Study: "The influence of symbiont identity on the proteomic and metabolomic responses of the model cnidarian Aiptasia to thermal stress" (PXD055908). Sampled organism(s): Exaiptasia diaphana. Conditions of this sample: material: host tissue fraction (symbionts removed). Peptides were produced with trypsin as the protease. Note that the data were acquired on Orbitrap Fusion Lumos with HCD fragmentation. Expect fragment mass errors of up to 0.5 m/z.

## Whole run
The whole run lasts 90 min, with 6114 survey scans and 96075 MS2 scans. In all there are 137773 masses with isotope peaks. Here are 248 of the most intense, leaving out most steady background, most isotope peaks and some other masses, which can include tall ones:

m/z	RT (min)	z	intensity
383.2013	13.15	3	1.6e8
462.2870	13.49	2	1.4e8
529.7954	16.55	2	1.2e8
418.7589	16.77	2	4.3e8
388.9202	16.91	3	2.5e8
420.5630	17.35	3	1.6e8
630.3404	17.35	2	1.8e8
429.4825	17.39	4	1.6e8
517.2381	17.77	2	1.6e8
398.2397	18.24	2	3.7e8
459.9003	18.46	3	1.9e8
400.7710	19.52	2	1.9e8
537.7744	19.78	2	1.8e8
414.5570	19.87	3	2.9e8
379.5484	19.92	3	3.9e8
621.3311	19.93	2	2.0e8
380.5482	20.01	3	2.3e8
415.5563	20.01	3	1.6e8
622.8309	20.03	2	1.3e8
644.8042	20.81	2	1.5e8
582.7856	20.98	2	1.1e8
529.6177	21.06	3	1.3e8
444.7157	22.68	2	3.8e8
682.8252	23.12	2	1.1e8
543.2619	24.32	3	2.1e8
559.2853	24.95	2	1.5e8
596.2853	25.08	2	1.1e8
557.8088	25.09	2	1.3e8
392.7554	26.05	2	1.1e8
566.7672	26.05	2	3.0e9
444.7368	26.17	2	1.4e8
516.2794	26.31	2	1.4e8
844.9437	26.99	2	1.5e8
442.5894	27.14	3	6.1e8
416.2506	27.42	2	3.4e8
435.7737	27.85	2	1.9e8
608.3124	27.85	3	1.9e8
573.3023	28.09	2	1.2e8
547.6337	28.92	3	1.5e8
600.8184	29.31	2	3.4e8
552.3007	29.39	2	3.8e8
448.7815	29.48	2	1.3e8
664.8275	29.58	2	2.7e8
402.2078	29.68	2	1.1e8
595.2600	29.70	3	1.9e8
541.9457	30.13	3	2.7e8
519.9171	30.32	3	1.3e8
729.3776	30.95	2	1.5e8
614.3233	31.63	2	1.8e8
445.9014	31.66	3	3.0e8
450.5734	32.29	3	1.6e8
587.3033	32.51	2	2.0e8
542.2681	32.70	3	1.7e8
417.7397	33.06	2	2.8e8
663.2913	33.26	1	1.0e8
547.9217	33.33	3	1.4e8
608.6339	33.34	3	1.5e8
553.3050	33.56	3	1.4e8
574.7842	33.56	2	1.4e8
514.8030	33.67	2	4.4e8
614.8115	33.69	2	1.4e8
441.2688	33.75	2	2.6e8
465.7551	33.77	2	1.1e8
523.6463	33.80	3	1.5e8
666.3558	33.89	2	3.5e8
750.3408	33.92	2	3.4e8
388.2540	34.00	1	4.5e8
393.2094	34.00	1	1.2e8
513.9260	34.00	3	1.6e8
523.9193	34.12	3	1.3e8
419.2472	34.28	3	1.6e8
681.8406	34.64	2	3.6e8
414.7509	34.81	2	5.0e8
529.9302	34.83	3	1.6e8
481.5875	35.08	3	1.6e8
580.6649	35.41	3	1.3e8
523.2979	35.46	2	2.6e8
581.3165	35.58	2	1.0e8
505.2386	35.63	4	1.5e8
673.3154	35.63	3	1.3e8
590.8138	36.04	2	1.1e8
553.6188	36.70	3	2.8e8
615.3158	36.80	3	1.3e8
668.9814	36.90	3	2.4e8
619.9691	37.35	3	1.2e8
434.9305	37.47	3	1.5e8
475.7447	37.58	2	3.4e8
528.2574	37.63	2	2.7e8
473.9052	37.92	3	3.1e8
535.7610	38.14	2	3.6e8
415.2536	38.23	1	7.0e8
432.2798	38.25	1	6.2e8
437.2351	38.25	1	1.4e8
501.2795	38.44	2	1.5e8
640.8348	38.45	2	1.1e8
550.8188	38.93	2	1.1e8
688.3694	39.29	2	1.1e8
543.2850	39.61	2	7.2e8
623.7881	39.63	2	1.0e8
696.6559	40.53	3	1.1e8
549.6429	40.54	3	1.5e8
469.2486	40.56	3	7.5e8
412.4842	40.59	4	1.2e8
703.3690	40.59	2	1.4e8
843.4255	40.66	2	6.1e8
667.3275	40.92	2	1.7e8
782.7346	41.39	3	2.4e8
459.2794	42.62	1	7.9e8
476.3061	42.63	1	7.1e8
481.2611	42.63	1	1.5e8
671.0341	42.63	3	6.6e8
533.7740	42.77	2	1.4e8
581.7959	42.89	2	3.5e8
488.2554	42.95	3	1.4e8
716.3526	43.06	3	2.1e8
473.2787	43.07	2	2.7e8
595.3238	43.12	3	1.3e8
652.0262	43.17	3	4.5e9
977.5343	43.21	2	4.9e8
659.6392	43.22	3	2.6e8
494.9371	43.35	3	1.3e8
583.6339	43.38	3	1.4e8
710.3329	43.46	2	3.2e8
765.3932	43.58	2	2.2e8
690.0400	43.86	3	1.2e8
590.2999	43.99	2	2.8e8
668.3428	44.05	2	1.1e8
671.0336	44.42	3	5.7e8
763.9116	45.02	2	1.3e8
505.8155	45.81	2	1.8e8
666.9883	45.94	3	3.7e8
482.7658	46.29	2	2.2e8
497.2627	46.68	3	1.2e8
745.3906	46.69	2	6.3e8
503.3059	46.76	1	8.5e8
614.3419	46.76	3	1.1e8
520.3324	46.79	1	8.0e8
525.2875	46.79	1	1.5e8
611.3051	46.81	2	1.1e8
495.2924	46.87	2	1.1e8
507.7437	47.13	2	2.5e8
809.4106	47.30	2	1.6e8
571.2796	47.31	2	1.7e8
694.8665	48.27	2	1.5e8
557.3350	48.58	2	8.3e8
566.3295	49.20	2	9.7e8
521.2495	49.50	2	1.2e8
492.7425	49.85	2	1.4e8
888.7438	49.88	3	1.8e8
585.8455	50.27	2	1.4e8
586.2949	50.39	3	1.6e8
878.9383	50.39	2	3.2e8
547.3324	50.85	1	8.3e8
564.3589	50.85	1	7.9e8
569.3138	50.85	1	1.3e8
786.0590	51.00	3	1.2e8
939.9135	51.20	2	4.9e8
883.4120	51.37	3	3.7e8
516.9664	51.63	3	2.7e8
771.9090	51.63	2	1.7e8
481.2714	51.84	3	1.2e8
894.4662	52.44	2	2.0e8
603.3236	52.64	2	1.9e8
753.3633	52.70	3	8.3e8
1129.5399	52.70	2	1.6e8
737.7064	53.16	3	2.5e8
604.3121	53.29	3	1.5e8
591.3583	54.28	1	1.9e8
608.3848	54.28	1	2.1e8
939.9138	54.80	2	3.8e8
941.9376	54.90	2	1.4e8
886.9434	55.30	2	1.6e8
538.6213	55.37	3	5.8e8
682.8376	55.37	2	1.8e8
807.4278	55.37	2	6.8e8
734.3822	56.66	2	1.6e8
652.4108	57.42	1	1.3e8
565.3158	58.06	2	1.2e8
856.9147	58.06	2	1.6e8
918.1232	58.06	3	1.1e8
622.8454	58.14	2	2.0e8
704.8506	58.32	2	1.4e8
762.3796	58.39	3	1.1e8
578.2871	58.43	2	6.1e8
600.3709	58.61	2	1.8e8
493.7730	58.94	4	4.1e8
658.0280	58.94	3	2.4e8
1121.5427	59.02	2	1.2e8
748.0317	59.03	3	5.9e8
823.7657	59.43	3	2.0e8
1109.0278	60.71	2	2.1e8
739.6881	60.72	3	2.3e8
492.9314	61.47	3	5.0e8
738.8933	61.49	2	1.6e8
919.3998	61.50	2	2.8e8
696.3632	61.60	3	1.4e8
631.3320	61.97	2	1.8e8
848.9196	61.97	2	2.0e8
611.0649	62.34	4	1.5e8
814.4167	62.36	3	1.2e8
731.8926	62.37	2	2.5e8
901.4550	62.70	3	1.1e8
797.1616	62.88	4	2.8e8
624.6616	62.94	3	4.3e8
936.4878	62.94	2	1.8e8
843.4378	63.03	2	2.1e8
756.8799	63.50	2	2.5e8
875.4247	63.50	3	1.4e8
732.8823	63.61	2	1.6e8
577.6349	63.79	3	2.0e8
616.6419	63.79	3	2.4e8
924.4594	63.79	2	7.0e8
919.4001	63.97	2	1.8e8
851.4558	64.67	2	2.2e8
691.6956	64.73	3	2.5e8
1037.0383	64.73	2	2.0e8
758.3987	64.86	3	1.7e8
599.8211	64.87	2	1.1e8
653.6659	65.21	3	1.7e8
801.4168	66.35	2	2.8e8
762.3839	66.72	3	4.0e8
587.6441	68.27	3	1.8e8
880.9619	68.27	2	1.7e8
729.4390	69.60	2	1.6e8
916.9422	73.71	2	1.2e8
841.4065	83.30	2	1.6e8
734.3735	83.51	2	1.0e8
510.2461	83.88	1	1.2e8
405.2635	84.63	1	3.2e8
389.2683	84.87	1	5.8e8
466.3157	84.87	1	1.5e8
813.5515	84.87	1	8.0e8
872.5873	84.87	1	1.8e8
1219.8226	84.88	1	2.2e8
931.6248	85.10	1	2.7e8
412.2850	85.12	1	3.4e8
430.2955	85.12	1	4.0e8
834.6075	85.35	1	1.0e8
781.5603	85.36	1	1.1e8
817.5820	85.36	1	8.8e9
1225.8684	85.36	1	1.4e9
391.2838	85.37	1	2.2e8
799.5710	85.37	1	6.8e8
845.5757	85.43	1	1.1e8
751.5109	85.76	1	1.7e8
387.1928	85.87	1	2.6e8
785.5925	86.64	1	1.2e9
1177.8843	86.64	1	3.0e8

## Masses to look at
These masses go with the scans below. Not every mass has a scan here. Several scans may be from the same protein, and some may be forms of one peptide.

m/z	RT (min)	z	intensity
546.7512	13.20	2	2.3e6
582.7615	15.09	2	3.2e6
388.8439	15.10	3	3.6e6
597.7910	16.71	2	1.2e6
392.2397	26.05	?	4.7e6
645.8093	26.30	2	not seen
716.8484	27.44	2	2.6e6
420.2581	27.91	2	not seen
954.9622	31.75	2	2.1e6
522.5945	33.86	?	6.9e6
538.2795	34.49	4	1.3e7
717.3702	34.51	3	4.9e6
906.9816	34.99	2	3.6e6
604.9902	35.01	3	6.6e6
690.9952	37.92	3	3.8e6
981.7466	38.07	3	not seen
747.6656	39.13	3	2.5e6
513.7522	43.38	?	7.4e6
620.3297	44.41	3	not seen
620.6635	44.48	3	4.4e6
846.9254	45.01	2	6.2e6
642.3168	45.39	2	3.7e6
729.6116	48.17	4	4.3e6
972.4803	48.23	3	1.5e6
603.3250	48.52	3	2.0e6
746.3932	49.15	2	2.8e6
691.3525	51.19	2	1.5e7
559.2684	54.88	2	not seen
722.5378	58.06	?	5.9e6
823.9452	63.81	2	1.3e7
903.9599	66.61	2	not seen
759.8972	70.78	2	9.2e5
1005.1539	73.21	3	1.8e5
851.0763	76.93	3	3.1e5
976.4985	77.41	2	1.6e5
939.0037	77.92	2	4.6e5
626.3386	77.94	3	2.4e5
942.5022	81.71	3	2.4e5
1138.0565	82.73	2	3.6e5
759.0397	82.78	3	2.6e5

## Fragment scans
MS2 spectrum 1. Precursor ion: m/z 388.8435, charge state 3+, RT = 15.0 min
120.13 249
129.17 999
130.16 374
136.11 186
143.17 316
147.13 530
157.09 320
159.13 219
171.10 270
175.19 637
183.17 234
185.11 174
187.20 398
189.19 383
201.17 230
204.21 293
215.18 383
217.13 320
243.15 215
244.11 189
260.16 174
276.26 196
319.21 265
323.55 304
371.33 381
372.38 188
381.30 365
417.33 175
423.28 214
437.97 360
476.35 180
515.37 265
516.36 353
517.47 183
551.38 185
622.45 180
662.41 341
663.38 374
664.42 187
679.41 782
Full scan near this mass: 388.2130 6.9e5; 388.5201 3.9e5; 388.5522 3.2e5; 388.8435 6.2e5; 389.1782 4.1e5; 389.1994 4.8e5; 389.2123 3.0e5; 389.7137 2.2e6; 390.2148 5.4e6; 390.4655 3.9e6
Rank 1: SEVSEFDHSK
Confidence: 60%
Other contenders: RFEDDPEEK, 5%
Different peptides fit this precursor.
Source protein: Thypedin (A0A913YEG0), if the peptide is right
Matched peaks (best match): y(1) (147.13), y(3) (371.33), b(2) (217.13), b(6) (679.41), y(1)-H2O (129.17), a(2) (189.19), F immonium (120.13)

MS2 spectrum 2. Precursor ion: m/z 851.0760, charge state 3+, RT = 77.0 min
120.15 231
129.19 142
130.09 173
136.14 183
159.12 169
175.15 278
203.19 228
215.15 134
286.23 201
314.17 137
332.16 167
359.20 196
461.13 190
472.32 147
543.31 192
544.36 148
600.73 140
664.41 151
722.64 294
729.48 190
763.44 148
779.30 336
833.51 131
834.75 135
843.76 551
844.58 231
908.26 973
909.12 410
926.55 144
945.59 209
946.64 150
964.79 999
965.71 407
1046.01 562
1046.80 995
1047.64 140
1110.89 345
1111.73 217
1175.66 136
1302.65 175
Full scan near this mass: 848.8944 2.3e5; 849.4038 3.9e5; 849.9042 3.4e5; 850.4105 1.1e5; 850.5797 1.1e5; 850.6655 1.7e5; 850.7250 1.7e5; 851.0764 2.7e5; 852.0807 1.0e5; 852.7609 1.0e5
Rank 1: SDEEYLEEINELREQLSEAVR
Confidence: 99%
Source protein: Uncharacterized protein (A0A913Y473)
Matched peaks: y(1) (175.15), y(10) 2+ (600.73), y(12) 2+ (722.64), y(13) 2+ (779.30), y(14) 2+ (843.76), y(15) 2+ (908.26), y(16) 2+ (964.79), y(17) 2+ (1046.01), y(18) 2+ (1110.89), b(2) (203.19), b(3) (332.16), b(4) (461.13), y(5)-H2O (543.31), b(3)-H2O (314.17), Y immonium (136.14)

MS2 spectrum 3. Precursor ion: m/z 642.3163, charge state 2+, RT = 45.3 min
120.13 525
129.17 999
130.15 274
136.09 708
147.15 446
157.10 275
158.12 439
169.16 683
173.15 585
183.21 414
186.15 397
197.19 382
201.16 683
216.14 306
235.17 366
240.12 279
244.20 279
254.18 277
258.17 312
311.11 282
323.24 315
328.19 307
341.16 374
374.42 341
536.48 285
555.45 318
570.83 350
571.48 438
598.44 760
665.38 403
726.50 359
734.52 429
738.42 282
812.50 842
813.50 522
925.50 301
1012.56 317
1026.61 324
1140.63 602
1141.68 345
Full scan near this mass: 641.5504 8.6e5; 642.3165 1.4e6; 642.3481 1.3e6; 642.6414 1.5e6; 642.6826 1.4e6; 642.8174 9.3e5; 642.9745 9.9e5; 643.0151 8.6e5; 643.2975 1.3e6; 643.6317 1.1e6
Rank 1: EAASLFENQFK
Confidence: 99%
Source protein: Galactokinase (A0A913Y9S0)
Matched peaks: y(1) (147.15), y(4) (536.48), y(5) (665.38), y(6) (812.50), y(7) (925.50), y(8) (1012.56), b(2) (201.16), y(1)-H2O (129.17), b(2)-H2O (183.21), b(3)-H2O (254.18), b(4)-H2O (341.16), a(2) (173.15), a(3) (244.20), F immonium (120.13), y(6) isotope (813.50)

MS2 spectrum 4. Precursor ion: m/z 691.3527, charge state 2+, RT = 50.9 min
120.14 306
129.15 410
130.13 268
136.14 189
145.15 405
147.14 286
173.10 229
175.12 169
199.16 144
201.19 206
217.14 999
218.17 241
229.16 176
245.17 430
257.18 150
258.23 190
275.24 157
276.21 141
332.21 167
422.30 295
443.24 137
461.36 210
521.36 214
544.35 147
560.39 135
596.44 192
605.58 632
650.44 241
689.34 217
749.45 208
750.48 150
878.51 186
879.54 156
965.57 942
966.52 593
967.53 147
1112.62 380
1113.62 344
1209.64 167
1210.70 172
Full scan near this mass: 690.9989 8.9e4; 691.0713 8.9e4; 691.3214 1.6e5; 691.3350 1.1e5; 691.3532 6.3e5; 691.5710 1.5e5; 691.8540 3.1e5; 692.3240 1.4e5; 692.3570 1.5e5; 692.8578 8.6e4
Rank 1: TAPFSEVEVFQK
Confidence: 99%
Source protein: Thypedin (A0A913YEG0)
Matched peaks: y(1) (147.14), y(2) (275.24), y(3) (422.30), y(4) (521.36), y(5) (650.44), y(6) (749.45), y(7) (878.51), y(8) (965.57), y(9) (1112.62), y(10) (1209.64), y(10) 2+ (605.58), b(2) (173.10), y(1)-H2O (129.15), y(2)-H2O (257.18), y(2)-NH3 (258.23), y(10)-H2O 2+ (596.44), a(2) (145.15), F immonium (120.14), y(8) isotope (966.52)

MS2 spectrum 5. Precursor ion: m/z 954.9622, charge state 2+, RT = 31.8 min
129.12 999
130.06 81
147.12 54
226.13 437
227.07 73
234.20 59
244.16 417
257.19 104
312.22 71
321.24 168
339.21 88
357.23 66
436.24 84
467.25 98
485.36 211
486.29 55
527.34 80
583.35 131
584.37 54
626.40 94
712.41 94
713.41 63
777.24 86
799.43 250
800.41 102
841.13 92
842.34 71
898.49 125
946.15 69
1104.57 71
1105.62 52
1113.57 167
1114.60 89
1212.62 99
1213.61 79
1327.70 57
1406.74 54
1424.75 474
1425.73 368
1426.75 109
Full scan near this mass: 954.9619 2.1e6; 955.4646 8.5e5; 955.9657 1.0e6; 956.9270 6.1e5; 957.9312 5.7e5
Rank 1: [+42.0106]-ADKKPDVSQVSEFDSSK
Confidence: 99%
Source protein: Thypedin (A0A913YEG0)
Matched peaks: y(1) (147.12), y(2) (234.20), y(3) (321.24), y(4) (436.24), y(5) (583.35), y(6) (712.41), y(7) (799.43), y(8) (898.49), y(10) (1113.57), y(11) (1212.62), y(12) (1327.70), y(13) (1424.75), y(14) 2+ (777.24), y(15) 2+ (841.13), b(3) (357.23), b(4) (485.36), y(1)-H2O (129.12), y(13)-H2O (1406.74), b(3)-H2O (339.21), b(4)-H2O (467.25), p-H2O 2+ (946.15), b(4) isotope (486.29), y(5) isotope (584.37), y(7) isotope (800.41), y(10) isotope (1114.60), y(11) isotope (1213.61), y(13) isotope (1425.73)

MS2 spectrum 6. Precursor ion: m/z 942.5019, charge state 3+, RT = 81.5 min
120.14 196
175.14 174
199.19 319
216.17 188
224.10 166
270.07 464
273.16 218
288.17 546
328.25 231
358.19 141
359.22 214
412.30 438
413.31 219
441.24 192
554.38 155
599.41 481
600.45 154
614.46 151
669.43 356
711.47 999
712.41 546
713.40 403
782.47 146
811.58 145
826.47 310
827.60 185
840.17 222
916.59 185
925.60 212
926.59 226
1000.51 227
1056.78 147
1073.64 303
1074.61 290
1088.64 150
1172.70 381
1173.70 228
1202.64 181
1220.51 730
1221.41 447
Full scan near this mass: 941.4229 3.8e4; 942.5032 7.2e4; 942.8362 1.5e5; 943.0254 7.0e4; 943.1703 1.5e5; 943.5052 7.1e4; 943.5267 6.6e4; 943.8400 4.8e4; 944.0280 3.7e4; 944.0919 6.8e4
Rank 1: ESAVPTEILDIVDKLNYVDPTPIQR
Confidence: 90%
Source protein: Probable ATP-dependent RNA helicase DDX23 (A0A913WXS3)
Matched peaks: y(1) (175.14), y(5) (614.46), y(6) (711.47), y(7) (826.47), y(8) (925.60), y(9) (1088.64), y(10) (1202.64), y(18) 2+ (1056.78), y(21) 2+ (1220.51), b(3) (288.17), b(2)-H2O (199.19), b(3)-H2O (270.07), a(4) (359.22), b(18) 2+ or y(17) 2+ (1000.51), y(6) isotope (712.41)

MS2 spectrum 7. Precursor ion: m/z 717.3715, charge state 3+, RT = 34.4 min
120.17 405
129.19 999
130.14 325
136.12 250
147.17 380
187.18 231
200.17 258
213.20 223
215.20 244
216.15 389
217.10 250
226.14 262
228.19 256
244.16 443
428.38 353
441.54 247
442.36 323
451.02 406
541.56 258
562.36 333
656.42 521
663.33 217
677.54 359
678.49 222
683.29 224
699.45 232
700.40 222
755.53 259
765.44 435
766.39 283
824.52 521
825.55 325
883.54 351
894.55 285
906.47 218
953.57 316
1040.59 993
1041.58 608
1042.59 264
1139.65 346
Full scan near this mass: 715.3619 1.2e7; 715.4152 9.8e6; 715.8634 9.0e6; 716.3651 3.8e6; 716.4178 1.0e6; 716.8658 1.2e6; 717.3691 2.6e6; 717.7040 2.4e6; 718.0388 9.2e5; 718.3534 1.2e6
Compared with scan 5, this peptide measures about 241.18 Da heavier. The peaks in common include scan 5's y(1). Moved by the same mass: that scan's y(3) to 562.36 (y(5) here), y(4) to 677.54 (y(6) here), y(5) to 824.52 (y(7) here), y(6) to 953.57 (y(8) here), y(7) to 1040.59 (y(9) here).
Rank 1: [+42.0106]-ADKKPDVSQVSEFDSSKLK
Confidence: 95%
Source protein: Thypedin (A0A913YEG0)
Matched peaks: y(1) (147.17), y(5) (562.36), y(6) (677.54), y(7) (824.52), y(8) (953.57), y(9) (1040.59), y(10) (1139.65), b(8) (883.54), b(8) 2+ (442.36), y(1)-H2O (129.19), F immonium (120.17), y(7) isotope (825.55), y(9) isotope (1041.58)

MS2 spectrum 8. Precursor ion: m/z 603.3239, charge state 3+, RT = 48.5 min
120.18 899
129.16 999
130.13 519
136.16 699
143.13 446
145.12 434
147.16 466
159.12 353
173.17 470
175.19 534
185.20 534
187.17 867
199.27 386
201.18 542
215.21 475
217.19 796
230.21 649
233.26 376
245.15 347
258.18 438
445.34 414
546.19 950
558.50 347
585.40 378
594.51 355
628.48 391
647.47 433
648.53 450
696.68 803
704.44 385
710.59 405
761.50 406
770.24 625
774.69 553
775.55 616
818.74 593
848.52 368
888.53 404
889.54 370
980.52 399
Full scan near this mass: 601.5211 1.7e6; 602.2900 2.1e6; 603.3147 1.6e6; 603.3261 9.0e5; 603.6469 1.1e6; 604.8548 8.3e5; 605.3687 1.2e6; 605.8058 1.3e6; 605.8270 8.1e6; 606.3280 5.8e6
Compared with scan 4, this peptide measures about 426.26 Da heavier. The peaks in common include scan 4's b(2) and y(1). Shifted by that mass, divided by the ion's charge: scan 4's y(3) to 848.52 (y(7) here), y(10) 2+ to 818.74 (y(14) 2+ here).
Rank 1: TAPFSEVEVFQKGQLK
Confidence: 99%
Source protein: Thypedin (A0A913YEG0)
Matched peaks: y(1) (147.16), y(4) (445.34), y(7) (848.52), y(12) 2+ (696.68), y(13) 2+ (770.24), y(14) 2+ (818.74), y(14) 3+ (546.19), b(2) (173.17), y(1)-H2O (129.16), a(2) (145.12), F immonium (120.18)

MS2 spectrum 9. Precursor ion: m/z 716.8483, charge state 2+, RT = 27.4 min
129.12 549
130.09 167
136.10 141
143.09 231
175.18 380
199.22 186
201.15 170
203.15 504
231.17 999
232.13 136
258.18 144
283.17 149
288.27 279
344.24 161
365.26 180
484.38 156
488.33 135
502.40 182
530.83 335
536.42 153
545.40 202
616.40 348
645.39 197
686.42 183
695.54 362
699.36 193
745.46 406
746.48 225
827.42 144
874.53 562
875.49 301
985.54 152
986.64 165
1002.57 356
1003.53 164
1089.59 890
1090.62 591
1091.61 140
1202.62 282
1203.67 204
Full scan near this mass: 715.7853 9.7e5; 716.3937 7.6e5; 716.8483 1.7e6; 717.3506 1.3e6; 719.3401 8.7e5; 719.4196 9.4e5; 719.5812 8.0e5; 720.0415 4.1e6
Rank 1: TELSQEEAQEIR
Confidence: 99%
Source protein: Phosphoinositide phospholipase C (A0A913XLZ0)
Matched peaks: y(1) (175.18), y(2) (288.27), y(4) (545.40), y(5) (616.40), y(6) (745.46), y(7) (874.53), y(8) (1002.57), y(9) (1089.59), y(10) (1202.62), b(2) (231.17), b(3) (344.24), y(8)-NH3 (985.54), y(9)-H2O 2+ (536.42), a(2) (203.15), y(6) isotope (746.48), y(7) isotope (875.49), y(8) isotope (1003.53), y(9) isotope (1090.62), y(10) isotope (1203.67)

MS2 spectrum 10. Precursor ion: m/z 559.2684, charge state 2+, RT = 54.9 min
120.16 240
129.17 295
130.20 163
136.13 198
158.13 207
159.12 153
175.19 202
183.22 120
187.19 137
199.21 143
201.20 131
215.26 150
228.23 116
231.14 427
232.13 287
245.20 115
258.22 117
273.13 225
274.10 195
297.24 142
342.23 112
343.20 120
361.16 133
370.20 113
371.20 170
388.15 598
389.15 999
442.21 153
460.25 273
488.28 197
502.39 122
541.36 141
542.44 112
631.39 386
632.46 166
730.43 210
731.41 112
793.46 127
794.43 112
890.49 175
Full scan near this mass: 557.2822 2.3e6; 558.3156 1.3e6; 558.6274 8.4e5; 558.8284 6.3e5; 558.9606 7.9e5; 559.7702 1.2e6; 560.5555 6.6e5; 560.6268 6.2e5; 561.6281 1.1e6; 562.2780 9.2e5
Rank 1: [+42.0106]-ANC[+57.0215]VEDVLR
Confidence: 99%
Source protein: Galactokinase (A0A913Y9S0)
Matched peaks: y(1) (175.19), y(4) (502.39), y(5) (631.39), y(6) (730.43), y(7) (890.49), b(2) (228.23), b(3) (388.15), y(1)-NH3 (158.13), b(3)-H2O (370.20), b(3)-NH3 (371.20), y(5) isotope (632.46), y(6) isotope (731.41)

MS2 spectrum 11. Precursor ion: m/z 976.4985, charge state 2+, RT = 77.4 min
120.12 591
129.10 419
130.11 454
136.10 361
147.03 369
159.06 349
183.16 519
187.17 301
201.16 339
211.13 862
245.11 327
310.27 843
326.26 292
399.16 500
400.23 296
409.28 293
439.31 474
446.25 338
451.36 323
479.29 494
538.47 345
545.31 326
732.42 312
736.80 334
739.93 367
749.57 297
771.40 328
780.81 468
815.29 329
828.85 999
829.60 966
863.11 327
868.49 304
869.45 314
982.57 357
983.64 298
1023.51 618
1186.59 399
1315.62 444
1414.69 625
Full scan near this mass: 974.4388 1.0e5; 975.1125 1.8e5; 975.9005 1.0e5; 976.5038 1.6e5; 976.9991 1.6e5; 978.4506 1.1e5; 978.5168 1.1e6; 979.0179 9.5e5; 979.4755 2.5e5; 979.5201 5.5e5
Rank 1: DIPLVVEYSFEDVGEIK
Confidence: 99%
Source protein: DNA sliding clamp PCNA (A0A913XJV7)
Matched peaks: y(1) (147.03), y(4) (446.25), y(5) (545.31), y(9) (1023.51), y(10) (1186.59), y(11) (1315.62), y(12) (1414.69), b(3) (326.26), b(4) (439.31), b(5) (538.47), y(1)-H2O (129.10), b(2)-H2O (211.13), a(2) (201.16), F immonium (120.12), Y immonium (136.10)

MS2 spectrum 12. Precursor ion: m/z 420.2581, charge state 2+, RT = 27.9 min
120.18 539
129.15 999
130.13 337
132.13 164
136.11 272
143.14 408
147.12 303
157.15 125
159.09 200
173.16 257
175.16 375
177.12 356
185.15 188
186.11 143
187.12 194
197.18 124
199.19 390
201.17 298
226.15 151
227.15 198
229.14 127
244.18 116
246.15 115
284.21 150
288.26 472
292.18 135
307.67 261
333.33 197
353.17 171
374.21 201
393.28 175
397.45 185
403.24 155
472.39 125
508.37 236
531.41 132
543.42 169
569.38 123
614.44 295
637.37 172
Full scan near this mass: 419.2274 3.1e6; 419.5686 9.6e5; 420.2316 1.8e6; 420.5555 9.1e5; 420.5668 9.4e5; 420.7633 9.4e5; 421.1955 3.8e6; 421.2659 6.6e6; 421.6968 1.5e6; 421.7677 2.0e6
Rank 1: unknown

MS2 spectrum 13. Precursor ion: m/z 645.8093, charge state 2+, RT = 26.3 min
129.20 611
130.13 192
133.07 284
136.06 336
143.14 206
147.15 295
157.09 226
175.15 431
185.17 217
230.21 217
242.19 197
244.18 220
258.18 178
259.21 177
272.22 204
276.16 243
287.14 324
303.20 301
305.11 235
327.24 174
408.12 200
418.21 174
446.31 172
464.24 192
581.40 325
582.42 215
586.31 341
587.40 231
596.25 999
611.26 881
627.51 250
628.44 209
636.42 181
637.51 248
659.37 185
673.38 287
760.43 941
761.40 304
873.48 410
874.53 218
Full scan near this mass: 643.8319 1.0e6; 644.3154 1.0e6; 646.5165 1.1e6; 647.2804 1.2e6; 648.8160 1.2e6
Rank 1: GSC[+57.0215]LISSPADGAR
Confidence: 98%
Source protein: Galactokinase (A0A913Y9S0)
Matched peaks: y(1) (175.15), y(3) (303.20), y(6) (586.31), y(7) (673.38), y(8) (760.43), y(9) (873.48), b(3) (305.11), y(1)-H2O (157.09), b(3)-H2O (287.14), b(4) or y(4) (418.21), y(8) isotope (761.40), y(9) isotope (874.53)

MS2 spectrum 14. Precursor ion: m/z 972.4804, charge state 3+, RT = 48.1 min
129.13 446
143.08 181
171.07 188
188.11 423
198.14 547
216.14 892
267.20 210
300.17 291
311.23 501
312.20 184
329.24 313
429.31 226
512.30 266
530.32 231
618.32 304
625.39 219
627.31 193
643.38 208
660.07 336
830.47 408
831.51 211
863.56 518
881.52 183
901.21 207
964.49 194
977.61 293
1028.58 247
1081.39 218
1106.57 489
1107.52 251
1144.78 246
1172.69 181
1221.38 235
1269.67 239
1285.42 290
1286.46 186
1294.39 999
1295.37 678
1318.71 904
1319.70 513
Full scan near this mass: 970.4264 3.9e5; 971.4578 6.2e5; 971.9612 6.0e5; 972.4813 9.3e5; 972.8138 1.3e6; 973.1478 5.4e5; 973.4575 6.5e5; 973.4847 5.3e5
Rank 1: NTLPSDETIKQELQPDEFPDRSEVK
Confidence: 90%
Source protein: Thypedin (A0A913YEG0)
Matched peaks: y(5) (618.32), y(7) (830.47), y(8) (977.61), y(9) (1106.57), y(11) (1318.71), y(11) 2+ (660.07), y(19) 2+ (1144.78), y(22) 2+ (1294.39), y(22) 3+ (863.56), y(23) 3+ (901.21), b(2) (216.14), b(3) (329.24), y(1)-H2O (129.13), b(2)-H2O (198.14), b(3)-H2O (311.23), a(2) (188.11), y(7) isotope (831.51), y(9) isotope (1107.52), y(11) isotope (1319.70)

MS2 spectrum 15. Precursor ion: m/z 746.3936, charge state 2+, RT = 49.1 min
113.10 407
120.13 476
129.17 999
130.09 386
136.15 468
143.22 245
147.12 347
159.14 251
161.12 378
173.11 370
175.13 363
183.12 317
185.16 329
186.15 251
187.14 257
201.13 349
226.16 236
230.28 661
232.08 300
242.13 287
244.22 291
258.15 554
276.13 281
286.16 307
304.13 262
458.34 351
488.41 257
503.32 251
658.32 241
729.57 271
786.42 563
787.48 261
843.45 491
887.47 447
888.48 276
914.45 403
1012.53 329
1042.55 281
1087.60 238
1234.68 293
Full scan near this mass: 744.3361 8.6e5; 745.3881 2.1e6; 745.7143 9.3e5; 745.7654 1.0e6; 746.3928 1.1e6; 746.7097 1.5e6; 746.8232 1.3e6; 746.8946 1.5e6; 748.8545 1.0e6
Rank 1: unassigned

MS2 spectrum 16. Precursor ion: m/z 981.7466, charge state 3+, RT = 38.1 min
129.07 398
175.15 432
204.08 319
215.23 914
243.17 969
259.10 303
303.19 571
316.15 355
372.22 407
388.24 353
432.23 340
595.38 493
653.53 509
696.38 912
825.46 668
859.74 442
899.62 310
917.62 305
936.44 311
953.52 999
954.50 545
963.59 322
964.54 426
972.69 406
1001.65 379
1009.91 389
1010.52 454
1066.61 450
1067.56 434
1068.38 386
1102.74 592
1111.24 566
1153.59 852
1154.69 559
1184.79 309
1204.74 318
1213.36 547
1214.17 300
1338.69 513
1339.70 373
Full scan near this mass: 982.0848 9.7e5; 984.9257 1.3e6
Rank 1: LEEM[+15.9949]GFSDGDEHNQGQSLQETYEQR
Confidence: 99%
Source protein: Septin (A0A913XVG2)
Matched peaks: y(1) (175.15), y(2) (303.19), y(3) (432.23), y(4) (595.38), y(5) (696.38), y(6) (825.46), y(7) (953.52), y(8) (1066.61), y(9) (1153.59), y(11) (1338.69), y(14) 2+ (859.74), y(17) 2+ (1009.91), y(19) 2+ (1111.24), y(20) 2+ (1184.79), y(21) 2+ (1213.36), b(2) (243.17), b(3) (372.22), a(2) (215.23), y(7) isotope (954.50), y(9) isotope (1154.69), y(11) isotope (1339.70)

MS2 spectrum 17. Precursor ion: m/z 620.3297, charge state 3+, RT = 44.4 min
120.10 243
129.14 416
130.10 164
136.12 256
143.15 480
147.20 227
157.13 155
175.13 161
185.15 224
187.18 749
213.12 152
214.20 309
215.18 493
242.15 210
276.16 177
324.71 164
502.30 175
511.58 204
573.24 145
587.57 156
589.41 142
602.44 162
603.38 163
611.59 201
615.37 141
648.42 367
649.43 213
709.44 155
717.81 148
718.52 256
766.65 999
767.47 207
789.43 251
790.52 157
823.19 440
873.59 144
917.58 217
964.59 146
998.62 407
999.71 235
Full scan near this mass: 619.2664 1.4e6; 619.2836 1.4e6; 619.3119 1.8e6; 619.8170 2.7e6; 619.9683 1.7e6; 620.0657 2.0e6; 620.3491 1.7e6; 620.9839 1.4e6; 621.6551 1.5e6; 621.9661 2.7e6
Rank 1: TILPSSDDIKAEAIETR
Confidence: 99%
Source protein: Thypedin (A0A913YEG0)
Matched peaks: y(1) (175.13), y(2) (276.16), y(5) (589.41), y(7) (789.43), y(8) (917.58), y(10) 2+ (573.24), y(13) 2+ (717.81), y(14) 2+ (766.65), y(14) 3+ (511.58), y(15) 2+ (823.19), b(2) (215.18), y(1)-H2O (157.13), a(2) (187.18), y(7) isotope (790.52)

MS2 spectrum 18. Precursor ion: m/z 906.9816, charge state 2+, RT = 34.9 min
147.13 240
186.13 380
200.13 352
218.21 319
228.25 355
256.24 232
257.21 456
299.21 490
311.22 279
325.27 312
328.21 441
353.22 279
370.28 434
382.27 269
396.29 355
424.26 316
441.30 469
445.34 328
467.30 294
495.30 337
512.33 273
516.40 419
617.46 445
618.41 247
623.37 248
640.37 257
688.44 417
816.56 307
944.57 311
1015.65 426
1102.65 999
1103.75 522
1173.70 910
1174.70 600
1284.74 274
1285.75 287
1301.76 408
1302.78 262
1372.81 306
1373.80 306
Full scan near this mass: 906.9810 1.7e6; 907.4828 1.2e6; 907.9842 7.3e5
Rank 1: AALNAAQASAQQATAQVAK
Confidence: 99%
Source protein: Septin (A0A913XVG2)
Matched peaks: y(1) (147.13), y(2) (218.21), y(4) (445.34), y(5) (516.40), y(6) (617.46), y(7) (688.44), y(8) (816.56), y(9) (944.57), y(10) (1015.65), y(11) (1102.65), y(12) (1173.70), y(13) (1301.76), y(14) (1372.81), b(3) (256.24), b(4) (370.28), b(5) (441.30), b(6) (512.33), b(7) (640.37), y(2)-H2O (200.13), y(3)-H2O (299.21), y(13)-NH3 (1284.74), b(4)-NH3 (353.22), b(5)-NH3 (424.26), b(6)-NH3 (495.30), b(7)-NH3 (623.37), a(3) (228.25), y(11) isotope (1103.75), y(12) isotope (1174.70), y(13) isotope (1302.78), y(14) isotope (1373.80)

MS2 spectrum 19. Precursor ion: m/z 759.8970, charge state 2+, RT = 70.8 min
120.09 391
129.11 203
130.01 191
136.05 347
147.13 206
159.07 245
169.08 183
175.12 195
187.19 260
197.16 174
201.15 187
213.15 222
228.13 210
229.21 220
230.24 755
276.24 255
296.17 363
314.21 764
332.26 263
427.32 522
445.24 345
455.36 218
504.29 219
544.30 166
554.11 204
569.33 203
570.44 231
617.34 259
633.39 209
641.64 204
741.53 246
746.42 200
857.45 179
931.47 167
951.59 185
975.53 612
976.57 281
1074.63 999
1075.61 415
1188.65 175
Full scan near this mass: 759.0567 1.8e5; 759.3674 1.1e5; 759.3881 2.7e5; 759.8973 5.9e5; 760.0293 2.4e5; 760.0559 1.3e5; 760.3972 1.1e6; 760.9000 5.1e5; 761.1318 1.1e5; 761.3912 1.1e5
Rank 1: [+42.0106]-TSTIVTQIEDIEK
Confidence: 99%
Source protein: Coiled-coil domain-containing protein 167 (A0A913XNM8)
Matched peaks: y(1) (147.13), y(2) (276.24), y(4) (504.29), y(5) (633.39), y(6) (746.42), y(8) (975.53), y(9) (1074.63), b(3) (332.26), b(4) (445.24), b(5) (544.30), y(1)-H2O (129.11), y(7)-NH3 (857.45), b(2)-H2O (213.15), b(3)-H2O (314.21), b(4)-H2O (427.32), y(8) isotope (976.57), y(9) isotope (1075.61)

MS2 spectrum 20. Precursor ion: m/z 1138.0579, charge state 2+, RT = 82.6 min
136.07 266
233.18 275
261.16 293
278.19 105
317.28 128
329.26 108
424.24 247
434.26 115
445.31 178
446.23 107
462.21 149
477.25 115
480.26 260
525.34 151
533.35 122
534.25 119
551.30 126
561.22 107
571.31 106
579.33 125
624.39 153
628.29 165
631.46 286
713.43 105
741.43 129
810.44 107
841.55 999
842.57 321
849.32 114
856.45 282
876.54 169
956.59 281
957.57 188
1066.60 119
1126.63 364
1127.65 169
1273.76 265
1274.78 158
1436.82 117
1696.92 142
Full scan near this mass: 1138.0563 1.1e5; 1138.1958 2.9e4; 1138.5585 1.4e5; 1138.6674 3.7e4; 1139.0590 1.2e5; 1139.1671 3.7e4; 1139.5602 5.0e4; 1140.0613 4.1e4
Rank 1: DSYGGVPYYFGIDPIWQVAK
Confidence: 99%
Source protein: V-type proton ATPase subunit a (A0A913XL68)
Matched peaks: y(3) (317.28), y(4) (445.31), y(5) (631.46), y(7) (841.55), y(8) (956.59), y(10) (1126.63), y(11) (1273.76), y(12) (1436.82), y(14) (1696.92), y(14) 2+ (849.32), b(5) (480.26), b(6) (579.33), b(5)-H2O (462.21), b(6)-H2O (561.22), a(6) (551.30), Y immonium (136.07), y(7) isotope (842.57), y(8) isotope (957.57), y(10) isotope (1127.65), y(11) isotope (1274.78)

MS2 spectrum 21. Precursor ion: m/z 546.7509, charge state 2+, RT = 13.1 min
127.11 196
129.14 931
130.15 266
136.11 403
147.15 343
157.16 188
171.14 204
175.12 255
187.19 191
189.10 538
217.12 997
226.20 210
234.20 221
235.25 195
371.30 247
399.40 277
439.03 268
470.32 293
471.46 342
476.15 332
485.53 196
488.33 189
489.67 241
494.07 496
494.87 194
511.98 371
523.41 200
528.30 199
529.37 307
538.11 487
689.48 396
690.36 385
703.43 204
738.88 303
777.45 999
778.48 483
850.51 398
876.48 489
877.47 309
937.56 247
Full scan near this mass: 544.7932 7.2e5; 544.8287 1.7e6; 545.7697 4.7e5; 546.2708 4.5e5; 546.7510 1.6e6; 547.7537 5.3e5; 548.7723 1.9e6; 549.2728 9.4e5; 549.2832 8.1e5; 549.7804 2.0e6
Rank 1: SEVSGFDHSK
Confidence: 95%
Source protein: Thypedin (A0A913YEG0)
Matched peaks: y(1) (147.15), y(2) (234.20), y(3) (371.30), y(6) (690.36), y(7) (777.45), y(8) (876.48), y(8) 2+ (439.03), b(2) (217.12), y(1)-H2O (129.14), a(2) (189.10), p-H2O 2+ (538.11), y(7) isotope (778.48), y(8) isotope (877.47)

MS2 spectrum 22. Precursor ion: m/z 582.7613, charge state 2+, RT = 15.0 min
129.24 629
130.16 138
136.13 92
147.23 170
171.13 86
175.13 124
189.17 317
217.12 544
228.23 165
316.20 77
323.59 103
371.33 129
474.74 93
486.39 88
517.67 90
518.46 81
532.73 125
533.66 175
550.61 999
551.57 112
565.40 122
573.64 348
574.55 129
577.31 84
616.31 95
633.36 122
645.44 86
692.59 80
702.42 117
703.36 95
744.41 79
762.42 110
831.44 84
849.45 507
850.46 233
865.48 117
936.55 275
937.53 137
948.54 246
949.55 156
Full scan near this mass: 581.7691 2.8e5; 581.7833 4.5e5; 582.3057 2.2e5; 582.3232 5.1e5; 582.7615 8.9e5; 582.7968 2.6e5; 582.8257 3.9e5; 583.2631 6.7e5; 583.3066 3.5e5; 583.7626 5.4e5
Rank 1: SEVSEFDHSK
Confidence: 99%
Source protein: Thypedin (A0A913YEG0)
Matched peaks: y(1) (147.23), y(3) (371.33), y(4) (486.39), y(5) (633.36), y(6) (762.42), y(7) (849.45), y(8) (948.54), y(8) 2+ (474.74), b(2) (217.12), b(3) (316.20), y(1)-H2O (129.24), y(5)-NH3 (616.31), y(6)-H2O (744.41), y(7)-H2O (831.44), a(2) (189.17), p-H2O 2+ (573.64), y(7) isotope (850.46), y(8) isotope (949.55)

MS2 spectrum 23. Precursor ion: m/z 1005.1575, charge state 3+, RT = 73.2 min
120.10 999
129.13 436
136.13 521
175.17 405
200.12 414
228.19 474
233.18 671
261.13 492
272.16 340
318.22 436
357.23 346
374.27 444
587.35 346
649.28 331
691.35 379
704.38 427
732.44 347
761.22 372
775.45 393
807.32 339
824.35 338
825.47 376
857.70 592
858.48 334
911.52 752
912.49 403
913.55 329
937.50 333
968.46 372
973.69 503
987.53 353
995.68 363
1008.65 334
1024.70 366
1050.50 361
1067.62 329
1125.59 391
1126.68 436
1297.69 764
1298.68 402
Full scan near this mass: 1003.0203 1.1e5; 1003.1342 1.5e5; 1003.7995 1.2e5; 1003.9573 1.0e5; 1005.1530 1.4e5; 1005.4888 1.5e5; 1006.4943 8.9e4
Rank 1: none found

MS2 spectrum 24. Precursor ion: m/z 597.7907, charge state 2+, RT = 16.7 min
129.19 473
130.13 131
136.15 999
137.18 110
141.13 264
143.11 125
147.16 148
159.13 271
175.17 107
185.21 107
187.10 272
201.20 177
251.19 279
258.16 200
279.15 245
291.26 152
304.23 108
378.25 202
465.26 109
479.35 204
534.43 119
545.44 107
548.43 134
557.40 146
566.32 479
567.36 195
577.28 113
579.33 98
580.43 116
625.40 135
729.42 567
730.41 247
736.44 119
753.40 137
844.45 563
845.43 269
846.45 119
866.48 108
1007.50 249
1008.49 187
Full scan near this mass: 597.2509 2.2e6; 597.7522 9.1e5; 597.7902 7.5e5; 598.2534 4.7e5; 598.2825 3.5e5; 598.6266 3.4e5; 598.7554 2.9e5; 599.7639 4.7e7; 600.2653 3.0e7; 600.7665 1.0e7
Rank 1: AADALQSNNYK
Confidence: 99%
Source protein: Galactokinase (A0A913Y9S0)
Matched peaks: y(1) (147.16), y(5) (625.40), y(6) (753.40), y(7) (866.48), b(2) (143.11), b(3) (258.16), y(1)-H2O (129.19), y(6)-NH3 (736.44), Y immonium (136.15)

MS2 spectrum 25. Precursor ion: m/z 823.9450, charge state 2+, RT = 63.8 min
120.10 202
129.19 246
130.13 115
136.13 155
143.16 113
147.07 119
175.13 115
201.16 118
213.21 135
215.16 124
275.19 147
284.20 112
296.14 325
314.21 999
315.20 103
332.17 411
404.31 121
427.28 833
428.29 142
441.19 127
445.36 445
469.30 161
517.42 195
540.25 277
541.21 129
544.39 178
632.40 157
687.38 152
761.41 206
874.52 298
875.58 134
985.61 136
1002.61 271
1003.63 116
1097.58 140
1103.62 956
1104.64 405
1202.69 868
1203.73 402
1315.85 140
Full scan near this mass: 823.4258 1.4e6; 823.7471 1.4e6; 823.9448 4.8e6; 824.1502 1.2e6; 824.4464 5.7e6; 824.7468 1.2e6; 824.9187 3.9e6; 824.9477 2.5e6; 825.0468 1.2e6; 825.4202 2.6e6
Relative to scan 19, this peptide measures about 128.10 Da heavier. Shared peaks include that scan's b(3), b(4), b(5) and y(1). Moved by the same mass: that scan's y(2) to 404.31 (y(3) here), y(4) to 632.40 (y(5) here), y(5) to 761.41 (y(6) here), y(6) to 874.52 (y(7) here), y(8) to 1103.62 (y(9) here).
Rank 1: [+42.0106]-TSTIVTQIEDIEKK
Confidence: 99%
Source protein: Coiled-coil domain-containing protein 167 (A0A913XNM8)
Matched peaks: y(1) (147.07), y(2) (275.19), y(3) (404.31), y(4) (517.42), y(5) (632.40), y(6) (761.41), y(7) (874.52), y(8) (1002.61), y(9) (1103.62), y(10) (1202.69), y(11) (1315.85), b(3) (332.17), b(4) (445.36), b(5) (544.39), y(1)-H2O (129.19), y(8)-NH3 (985.61), b(2)-H2O (213.21), b(3)-H2O (314.21), b(4)-H2O (427.28), b(4)-H2O isotope (428.29), y(7) isotope (875.58), y(8) isotope (1003.63), y(9) isotope (1104.64), y(10) isotope (1203.73)

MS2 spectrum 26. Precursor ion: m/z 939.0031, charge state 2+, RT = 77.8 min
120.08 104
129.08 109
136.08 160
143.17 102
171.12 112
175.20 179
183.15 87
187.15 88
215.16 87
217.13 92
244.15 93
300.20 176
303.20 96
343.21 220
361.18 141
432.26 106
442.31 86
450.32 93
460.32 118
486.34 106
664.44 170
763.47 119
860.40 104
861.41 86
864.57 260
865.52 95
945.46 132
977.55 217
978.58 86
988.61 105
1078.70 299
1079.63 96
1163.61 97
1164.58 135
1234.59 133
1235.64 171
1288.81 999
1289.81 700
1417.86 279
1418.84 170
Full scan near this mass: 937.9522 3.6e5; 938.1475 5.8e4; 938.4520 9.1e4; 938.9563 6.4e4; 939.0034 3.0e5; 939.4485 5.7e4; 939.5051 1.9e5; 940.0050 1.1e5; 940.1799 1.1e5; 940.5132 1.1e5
Rank 1: DTSGVEPLTLTVTIFGAR
Confidence: 99%
Source protein: Phosphoinositide phospholipase C (A0A913XLZ0)
Matched peaks: y(1) (175.20), y(3) (303.20), y(4) (450.32), y(6) (664.44), y(7) (763.47), y(8) (864.57), y(9) (977.55), y(10) (1078.70), y(12) (1288.81), y(13) (1417.86), b(2) (217.13), b(4) (361.18), b(5) (460.32), b(4)-H2O (343.21), b(5)-H2O (442.31), a(5) or y(4)-H2O (432.26), F immonium (120.08), y(8) isotope (865.52), y(9) isotope (978.58), y(10) isotope (1079.63), y(12) isotope (1289.81), y(13) isotope (1418.84)

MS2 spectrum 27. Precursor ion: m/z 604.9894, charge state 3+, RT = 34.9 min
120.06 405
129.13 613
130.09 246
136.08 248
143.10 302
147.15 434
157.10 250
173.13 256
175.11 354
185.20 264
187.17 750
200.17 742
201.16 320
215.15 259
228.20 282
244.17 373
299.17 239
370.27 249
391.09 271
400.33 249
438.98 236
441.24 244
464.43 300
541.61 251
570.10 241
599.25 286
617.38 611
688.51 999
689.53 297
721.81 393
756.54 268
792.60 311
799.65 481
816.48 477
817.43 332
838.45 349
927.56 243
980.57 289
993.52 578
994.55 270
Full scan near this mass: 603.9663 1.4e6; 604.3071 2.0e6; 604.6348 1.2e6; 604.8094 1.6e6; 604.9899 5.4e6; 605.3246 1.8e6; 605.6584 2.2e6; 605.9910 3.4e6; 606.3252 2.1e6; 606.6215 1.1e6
The same neutral mass as scan 18, at another charge and at about the same time. Shared peaks include scan 18's b(4), b(5), y(1), y(6), y(7) and y(8).
Rank 1: AALNAAQASAQQATAQVAK
Confidence: 90%
Source protein: Septin (A0A913XVG2)
Matched peaks: y(1) (147.15), y(6) (617.38), y(7) (688.51), y(8) (816.48), b(2) (143.10), b(4) (370.27), b(5) (441.24), y(1)-H2O (129.13), y(2)-H2O (200.17), y(3)-H2O (299.17), a(3) (228.20), y(7) isotope (689.53)

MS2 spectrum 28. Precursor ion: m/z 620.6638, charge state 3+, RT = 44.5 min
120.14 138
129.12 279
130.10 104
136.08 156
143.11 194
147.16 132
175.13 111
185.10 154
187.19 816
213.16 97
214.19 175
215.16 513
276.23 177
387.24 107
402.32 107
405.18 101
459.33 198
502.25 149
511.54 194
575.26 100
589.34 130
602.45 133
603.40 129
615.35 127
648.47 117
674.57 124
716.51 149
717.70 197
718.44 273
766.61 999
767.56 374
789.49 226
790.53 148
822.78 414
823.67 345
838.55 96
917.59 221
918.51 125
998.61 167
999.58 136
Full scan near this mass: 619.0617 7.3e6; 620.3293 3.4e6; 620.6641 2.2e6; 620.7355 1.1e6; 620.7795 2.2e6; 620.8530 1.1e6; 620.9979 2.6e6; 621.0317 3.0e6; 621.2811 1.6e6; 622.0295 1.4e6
Rank 1: TILPSSDDIKAEAIETR selected as M+1
Confidence: 99%
Source protein: Thypedin (A0A913YEG0)
Matched peaks: y(1) (175.13), y(2) (276.23), y(3) (405.18), y(5) (589.34), y(6) (718.44), y(7) (789.49), y(8) (917.59), y(8) 2+ (459.33), y(12) 2+ (674.57), y(14) 2+ (766.61), y(14) 3+ (511.54), y(15) 2+ (822.78), b(2) (215.16), y(3)-H2O (387.24), a(2) (187.19), y(7) isotope (790.53), y(8) isotope (918.51)

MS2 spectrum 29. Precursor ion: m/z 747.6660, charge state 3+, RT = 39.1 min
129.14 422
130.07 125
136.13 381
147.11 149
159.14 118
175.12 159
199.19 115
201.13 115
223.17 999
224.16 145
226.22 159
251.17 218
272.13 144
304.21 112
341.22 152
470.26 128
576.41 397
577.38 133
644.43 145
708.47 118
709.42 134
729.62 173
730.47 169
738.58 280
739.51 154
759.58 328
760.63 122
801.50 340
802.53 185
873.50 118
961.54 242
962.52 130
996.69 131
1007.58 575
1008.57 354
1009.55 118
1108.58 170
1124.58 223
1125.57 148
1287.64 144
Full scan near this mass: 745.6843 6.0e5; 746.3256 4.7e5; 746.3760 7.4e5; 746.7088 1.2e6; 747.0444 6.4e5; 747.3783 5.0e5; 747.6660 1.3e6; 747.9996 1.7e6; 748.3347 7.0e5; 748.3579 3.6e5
Rank 1: SYGTSDITEYYC[+57.0215]PKPTC[+57.0215]AK
Confidence: 99%
Source protein: Uncharacterized protein (A0A913XHZ2)
Matched peaks: y(1) (147.11), y(5) (576.41), y(7) (801.50), y(8) (961.54), y(9) (1124.58), y(10) (1287.64), y(10) 2+ (644.43), y(12) 2+ (759.58), b(2) (251.17), y(1)-H2O (129.14), y(2)-NH3 (201.13), a(2) (223.17), Y immonium (136.13), y(5) isotope (577.38), y(7) isotope (802.53), y(8) isotope (962.52), y(9) isotope (1125.57)

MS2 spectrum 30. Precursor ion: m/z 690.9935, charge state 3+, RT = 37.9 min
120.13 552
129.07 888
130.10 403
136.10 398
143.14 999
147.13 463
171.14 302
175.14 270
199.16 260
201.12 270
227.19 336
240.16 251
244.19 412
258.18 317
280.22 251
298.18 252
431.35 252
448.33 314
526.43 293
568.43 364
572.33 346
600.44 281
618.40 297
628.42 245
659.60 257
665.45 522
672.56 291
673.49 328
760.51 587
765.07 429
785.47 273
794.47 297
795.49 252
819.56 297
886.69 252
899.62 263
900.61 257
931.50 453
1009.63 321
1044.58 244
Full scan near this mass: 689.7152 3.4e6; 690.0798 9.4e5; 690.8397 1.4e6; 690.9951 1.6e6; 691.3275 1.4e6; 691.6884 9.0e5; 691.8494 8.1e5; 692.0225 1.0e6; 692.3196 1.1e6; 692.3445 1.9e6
Rank 1: GIQDEAQGEVIHNEEFQK
Confidence: 99%
Source protein: V-type proton ATPase subunit a (A0A913XL68)
Matched peaks: y(1) (147.13), y(6) (794.47), y(7) (931.50), y(8) (1044.58), y(9) 2+ (572.33), y(11) 2+ (665.45), y(13) 2+ (765.07), b(2) (171.14), y(1)-H2O (129.07), a(2) (143.14), F immonium (120.13)

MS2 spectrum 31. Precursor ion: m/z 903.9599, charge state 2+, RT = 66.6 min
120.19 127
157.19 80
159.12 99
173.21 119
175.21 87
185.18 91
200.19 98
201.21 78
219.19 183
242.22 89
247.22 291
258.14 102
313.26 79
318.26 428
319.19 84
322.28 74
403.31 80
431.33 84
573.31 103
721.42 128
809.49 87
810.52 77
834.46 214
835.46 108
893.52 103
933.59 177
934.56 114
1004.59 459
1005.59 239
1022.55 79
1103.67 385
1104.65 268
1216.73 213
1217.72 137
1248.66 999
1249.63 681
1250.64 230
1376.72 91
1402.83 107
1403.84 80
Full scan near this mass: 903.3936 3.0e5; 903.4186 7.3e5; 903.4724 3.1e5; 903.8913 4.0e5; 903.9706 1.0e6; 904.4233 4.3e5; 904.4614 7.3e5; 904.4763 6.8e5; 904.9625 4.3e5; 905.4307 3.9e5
Rank 1: VFALQPEEFQVAWSR
Confidence: 99%
Source protein: Phosphoinositide phospholipase C (A0A913XLZ0)
Matched peaks: y(1) (175.21), y(7) (893.52), y(8) (1022.55), y(10) (1248.66), y(11) (1376.72), b(2) (247.22), b(3) (318.26), b(4) (431.33), y(1)-H2O (157.19), y(8)-H2O (1004.59), a(2) (219.19), a(4) (403.31), F immonium (120.19), W immonium (159.12), y(8)-H2O isotope (1005.59), y(10) isotope (1249.63)

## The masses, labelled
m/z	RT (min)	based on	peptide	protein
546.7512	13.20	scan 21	SEVSGFDHSK	Thypedin (A0A913YEG0)
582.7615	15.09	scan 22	SEVSEFDHSK	Thypedin (A0A913YEG0)
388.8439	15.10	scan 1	SEVSEFDHSK (uncertain)	Thypedin (A0A913YEG0), if the peptide is right
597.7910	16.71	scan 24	AADALQSNNYK	Galactokinase (A0A913Y9S0)
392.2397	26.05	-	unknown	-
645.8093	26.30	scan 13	GSC[+57.0215]LISSPADGAR	Galactokinase (A0A913Y9S0)
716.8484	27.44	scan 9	TELSQEEAQEIR	Phosphoinositide phospholipase C (A0A913XLZ0)
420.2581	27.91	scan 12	unknown	-
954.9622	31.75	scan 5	[+42.0106]-ADKKPDVSQVSEFDSSK	Thypedin (A0A913YEG0)
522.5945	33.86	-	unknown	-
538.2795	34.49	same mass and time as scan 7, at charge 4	[+42.0106]-ADKKPDVSQVSEFDSSKLK	Thypedin (A0A913YEG0)
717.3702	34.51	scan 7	[+42.0106]-ADKKPDVSQVSEFDSSKLK	Thypedin (A0A913YEG0)
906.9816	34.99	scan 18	AALNAAQASAQQATAQVAK	Septin (A0A913XVG2)
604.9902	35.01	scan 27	AALNAAQASAQQATAQVAK	Septin (A0A913XVG2)
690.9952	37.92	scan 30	GIQDEAQGEVIHNEEFQK	V-type proton ATPase subunit a (A0A913XL68)
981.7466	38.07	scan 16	LEEM[+15.9949]GFSDGDEHNQGQSLQETYEQR	Septin (A0A913XVG2)
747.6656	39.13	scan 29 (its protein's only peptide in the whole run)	SYGTSDITEYYC[+57.0215]PKPTC[+57.0215]AK	Uncharacterized protein (A0A913XHZ2) (rests on one peptide)
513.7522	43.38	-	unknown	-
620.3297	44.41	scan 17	TILPSSDDIKAEAIETR	Thypedin (A0A913YEG0)
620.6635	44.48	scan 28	TILPSSDDIKAEAIETR selected as M+1	Thypedin (A0A913YEG0)
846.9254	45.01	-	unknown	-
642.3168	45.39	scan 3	EAASLFENQFK	Galactokinase (A0A913Y9S0)
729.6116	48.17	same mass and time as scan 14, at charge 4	NTLPSDETIKQELQPDEFPDRSEVK	Thypedin (A0A913YEG0)
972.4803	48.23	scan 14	NTLPSDETIKQELQPDEFPDRSEVK	Thypedin (A0A913YEG0)
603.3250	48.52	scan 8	TAPFSEVEVFQKGQLK	Thypedin (A0A913YEG0)
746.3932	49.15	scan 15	unknown	-
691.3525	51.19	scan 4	TAPFSEVEVFQK	Thypedin (A0A913YEG0)
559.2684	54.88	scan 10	[+42.0106]-ANC[+57.0215]VEDVLR	Galactokinase (A0A913Y9S0)
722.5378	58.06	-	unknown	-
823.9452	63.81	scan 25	[+42.0106]-TSTIVTQIEDIEKK	Coiled-coil domain-containing protein 167 (A0A913XNM8)
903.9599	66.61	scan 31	VFALQPEEFQVAWSR	Phosphoinositide phospholipase C (A0A913XLZ0)
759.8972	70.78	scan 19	[+42.0106]-TSTIVTQIEDIEK	Coiled-coil domain-containing protein 167 (A0A913XNM8)
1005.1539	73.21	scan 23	unknown	-
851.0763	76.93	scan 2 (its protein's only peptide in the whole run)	SDEEYLEEINELREQLSEAVR	Uncharacterized protein (A0A913Y473) (rests on one peptide)
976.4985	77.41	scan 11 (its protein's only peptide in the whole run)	DIPLVVEYSFEDVGEIK	DNA sliding clamp PCNA (A0A913XJV7) (rests on one peptide)
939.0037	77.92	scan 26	DTSGVEPLTLTVTIFGAR	Phosphoinositide phospholipase C (A0A913XLZ0)
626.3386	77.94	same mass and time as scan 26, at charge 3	DTSGVEPLTLTVTIFGAR	Phosphoinositide phospholipase C (A0A913XLZ0)
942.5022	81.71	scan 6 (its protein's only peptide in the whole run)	ESAVPTEILDIVDKLNYVDPTPIQR	Probable ATP-dependent RNA helicase DDX23 (A0A913WXS3) (rests on one peptide)
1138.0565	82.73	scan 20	DSYGGVPYYFGIDPIWQVAK	V-type proton ATPase subunit a (A0A913XL68)
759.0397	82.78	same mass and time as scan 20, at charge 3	DSYGGVPYYFGIDPIWQVAK	V-type proton ATPase subunit a (A0A913XL68)

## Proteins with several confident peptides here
- Scans 3, 10, 13 and 24: 4 peptides of Galactokinase (A0A913Y9S0). These scans cover residues 2-21, 287-297 and 371-383 of its 390 residues.
- Scans 4, 5, 7, 8, 14, 17, 21, 22 and 28: 8 peptides of Thypedin (A0A913YEG0). These scans cover residues 2-20, 28-52, 82-97, 202-211, 221-237 and 278-287 of its 349 residues. Scan 1 may belong here too.
- Scans 9, 26 and 31: 3 peptides of Phosphoinositide phospholipase C (A0A913XLZ0). These scans cover residues 48-62, 1068-1085 and 1243-1254 of its 1294 residues.
- Scans 16, 18 and 27: 2 peptides of Septin (A0A913XVG2). These scans cover residues 305-329 and 403-421 of its 429 residues.
- Scans 19 and 25: 2 peptides of Coiled-coil domain-containing protein 167 (A0A913XNM8). These scans cover residues 2-15 of its 92 residues.
- Scans 20 and 30: 2 peptides of V-type proton ATPase subunit a (A0A913XL68). These scans cover residues 56-75 and 236-253 of its 389 residues.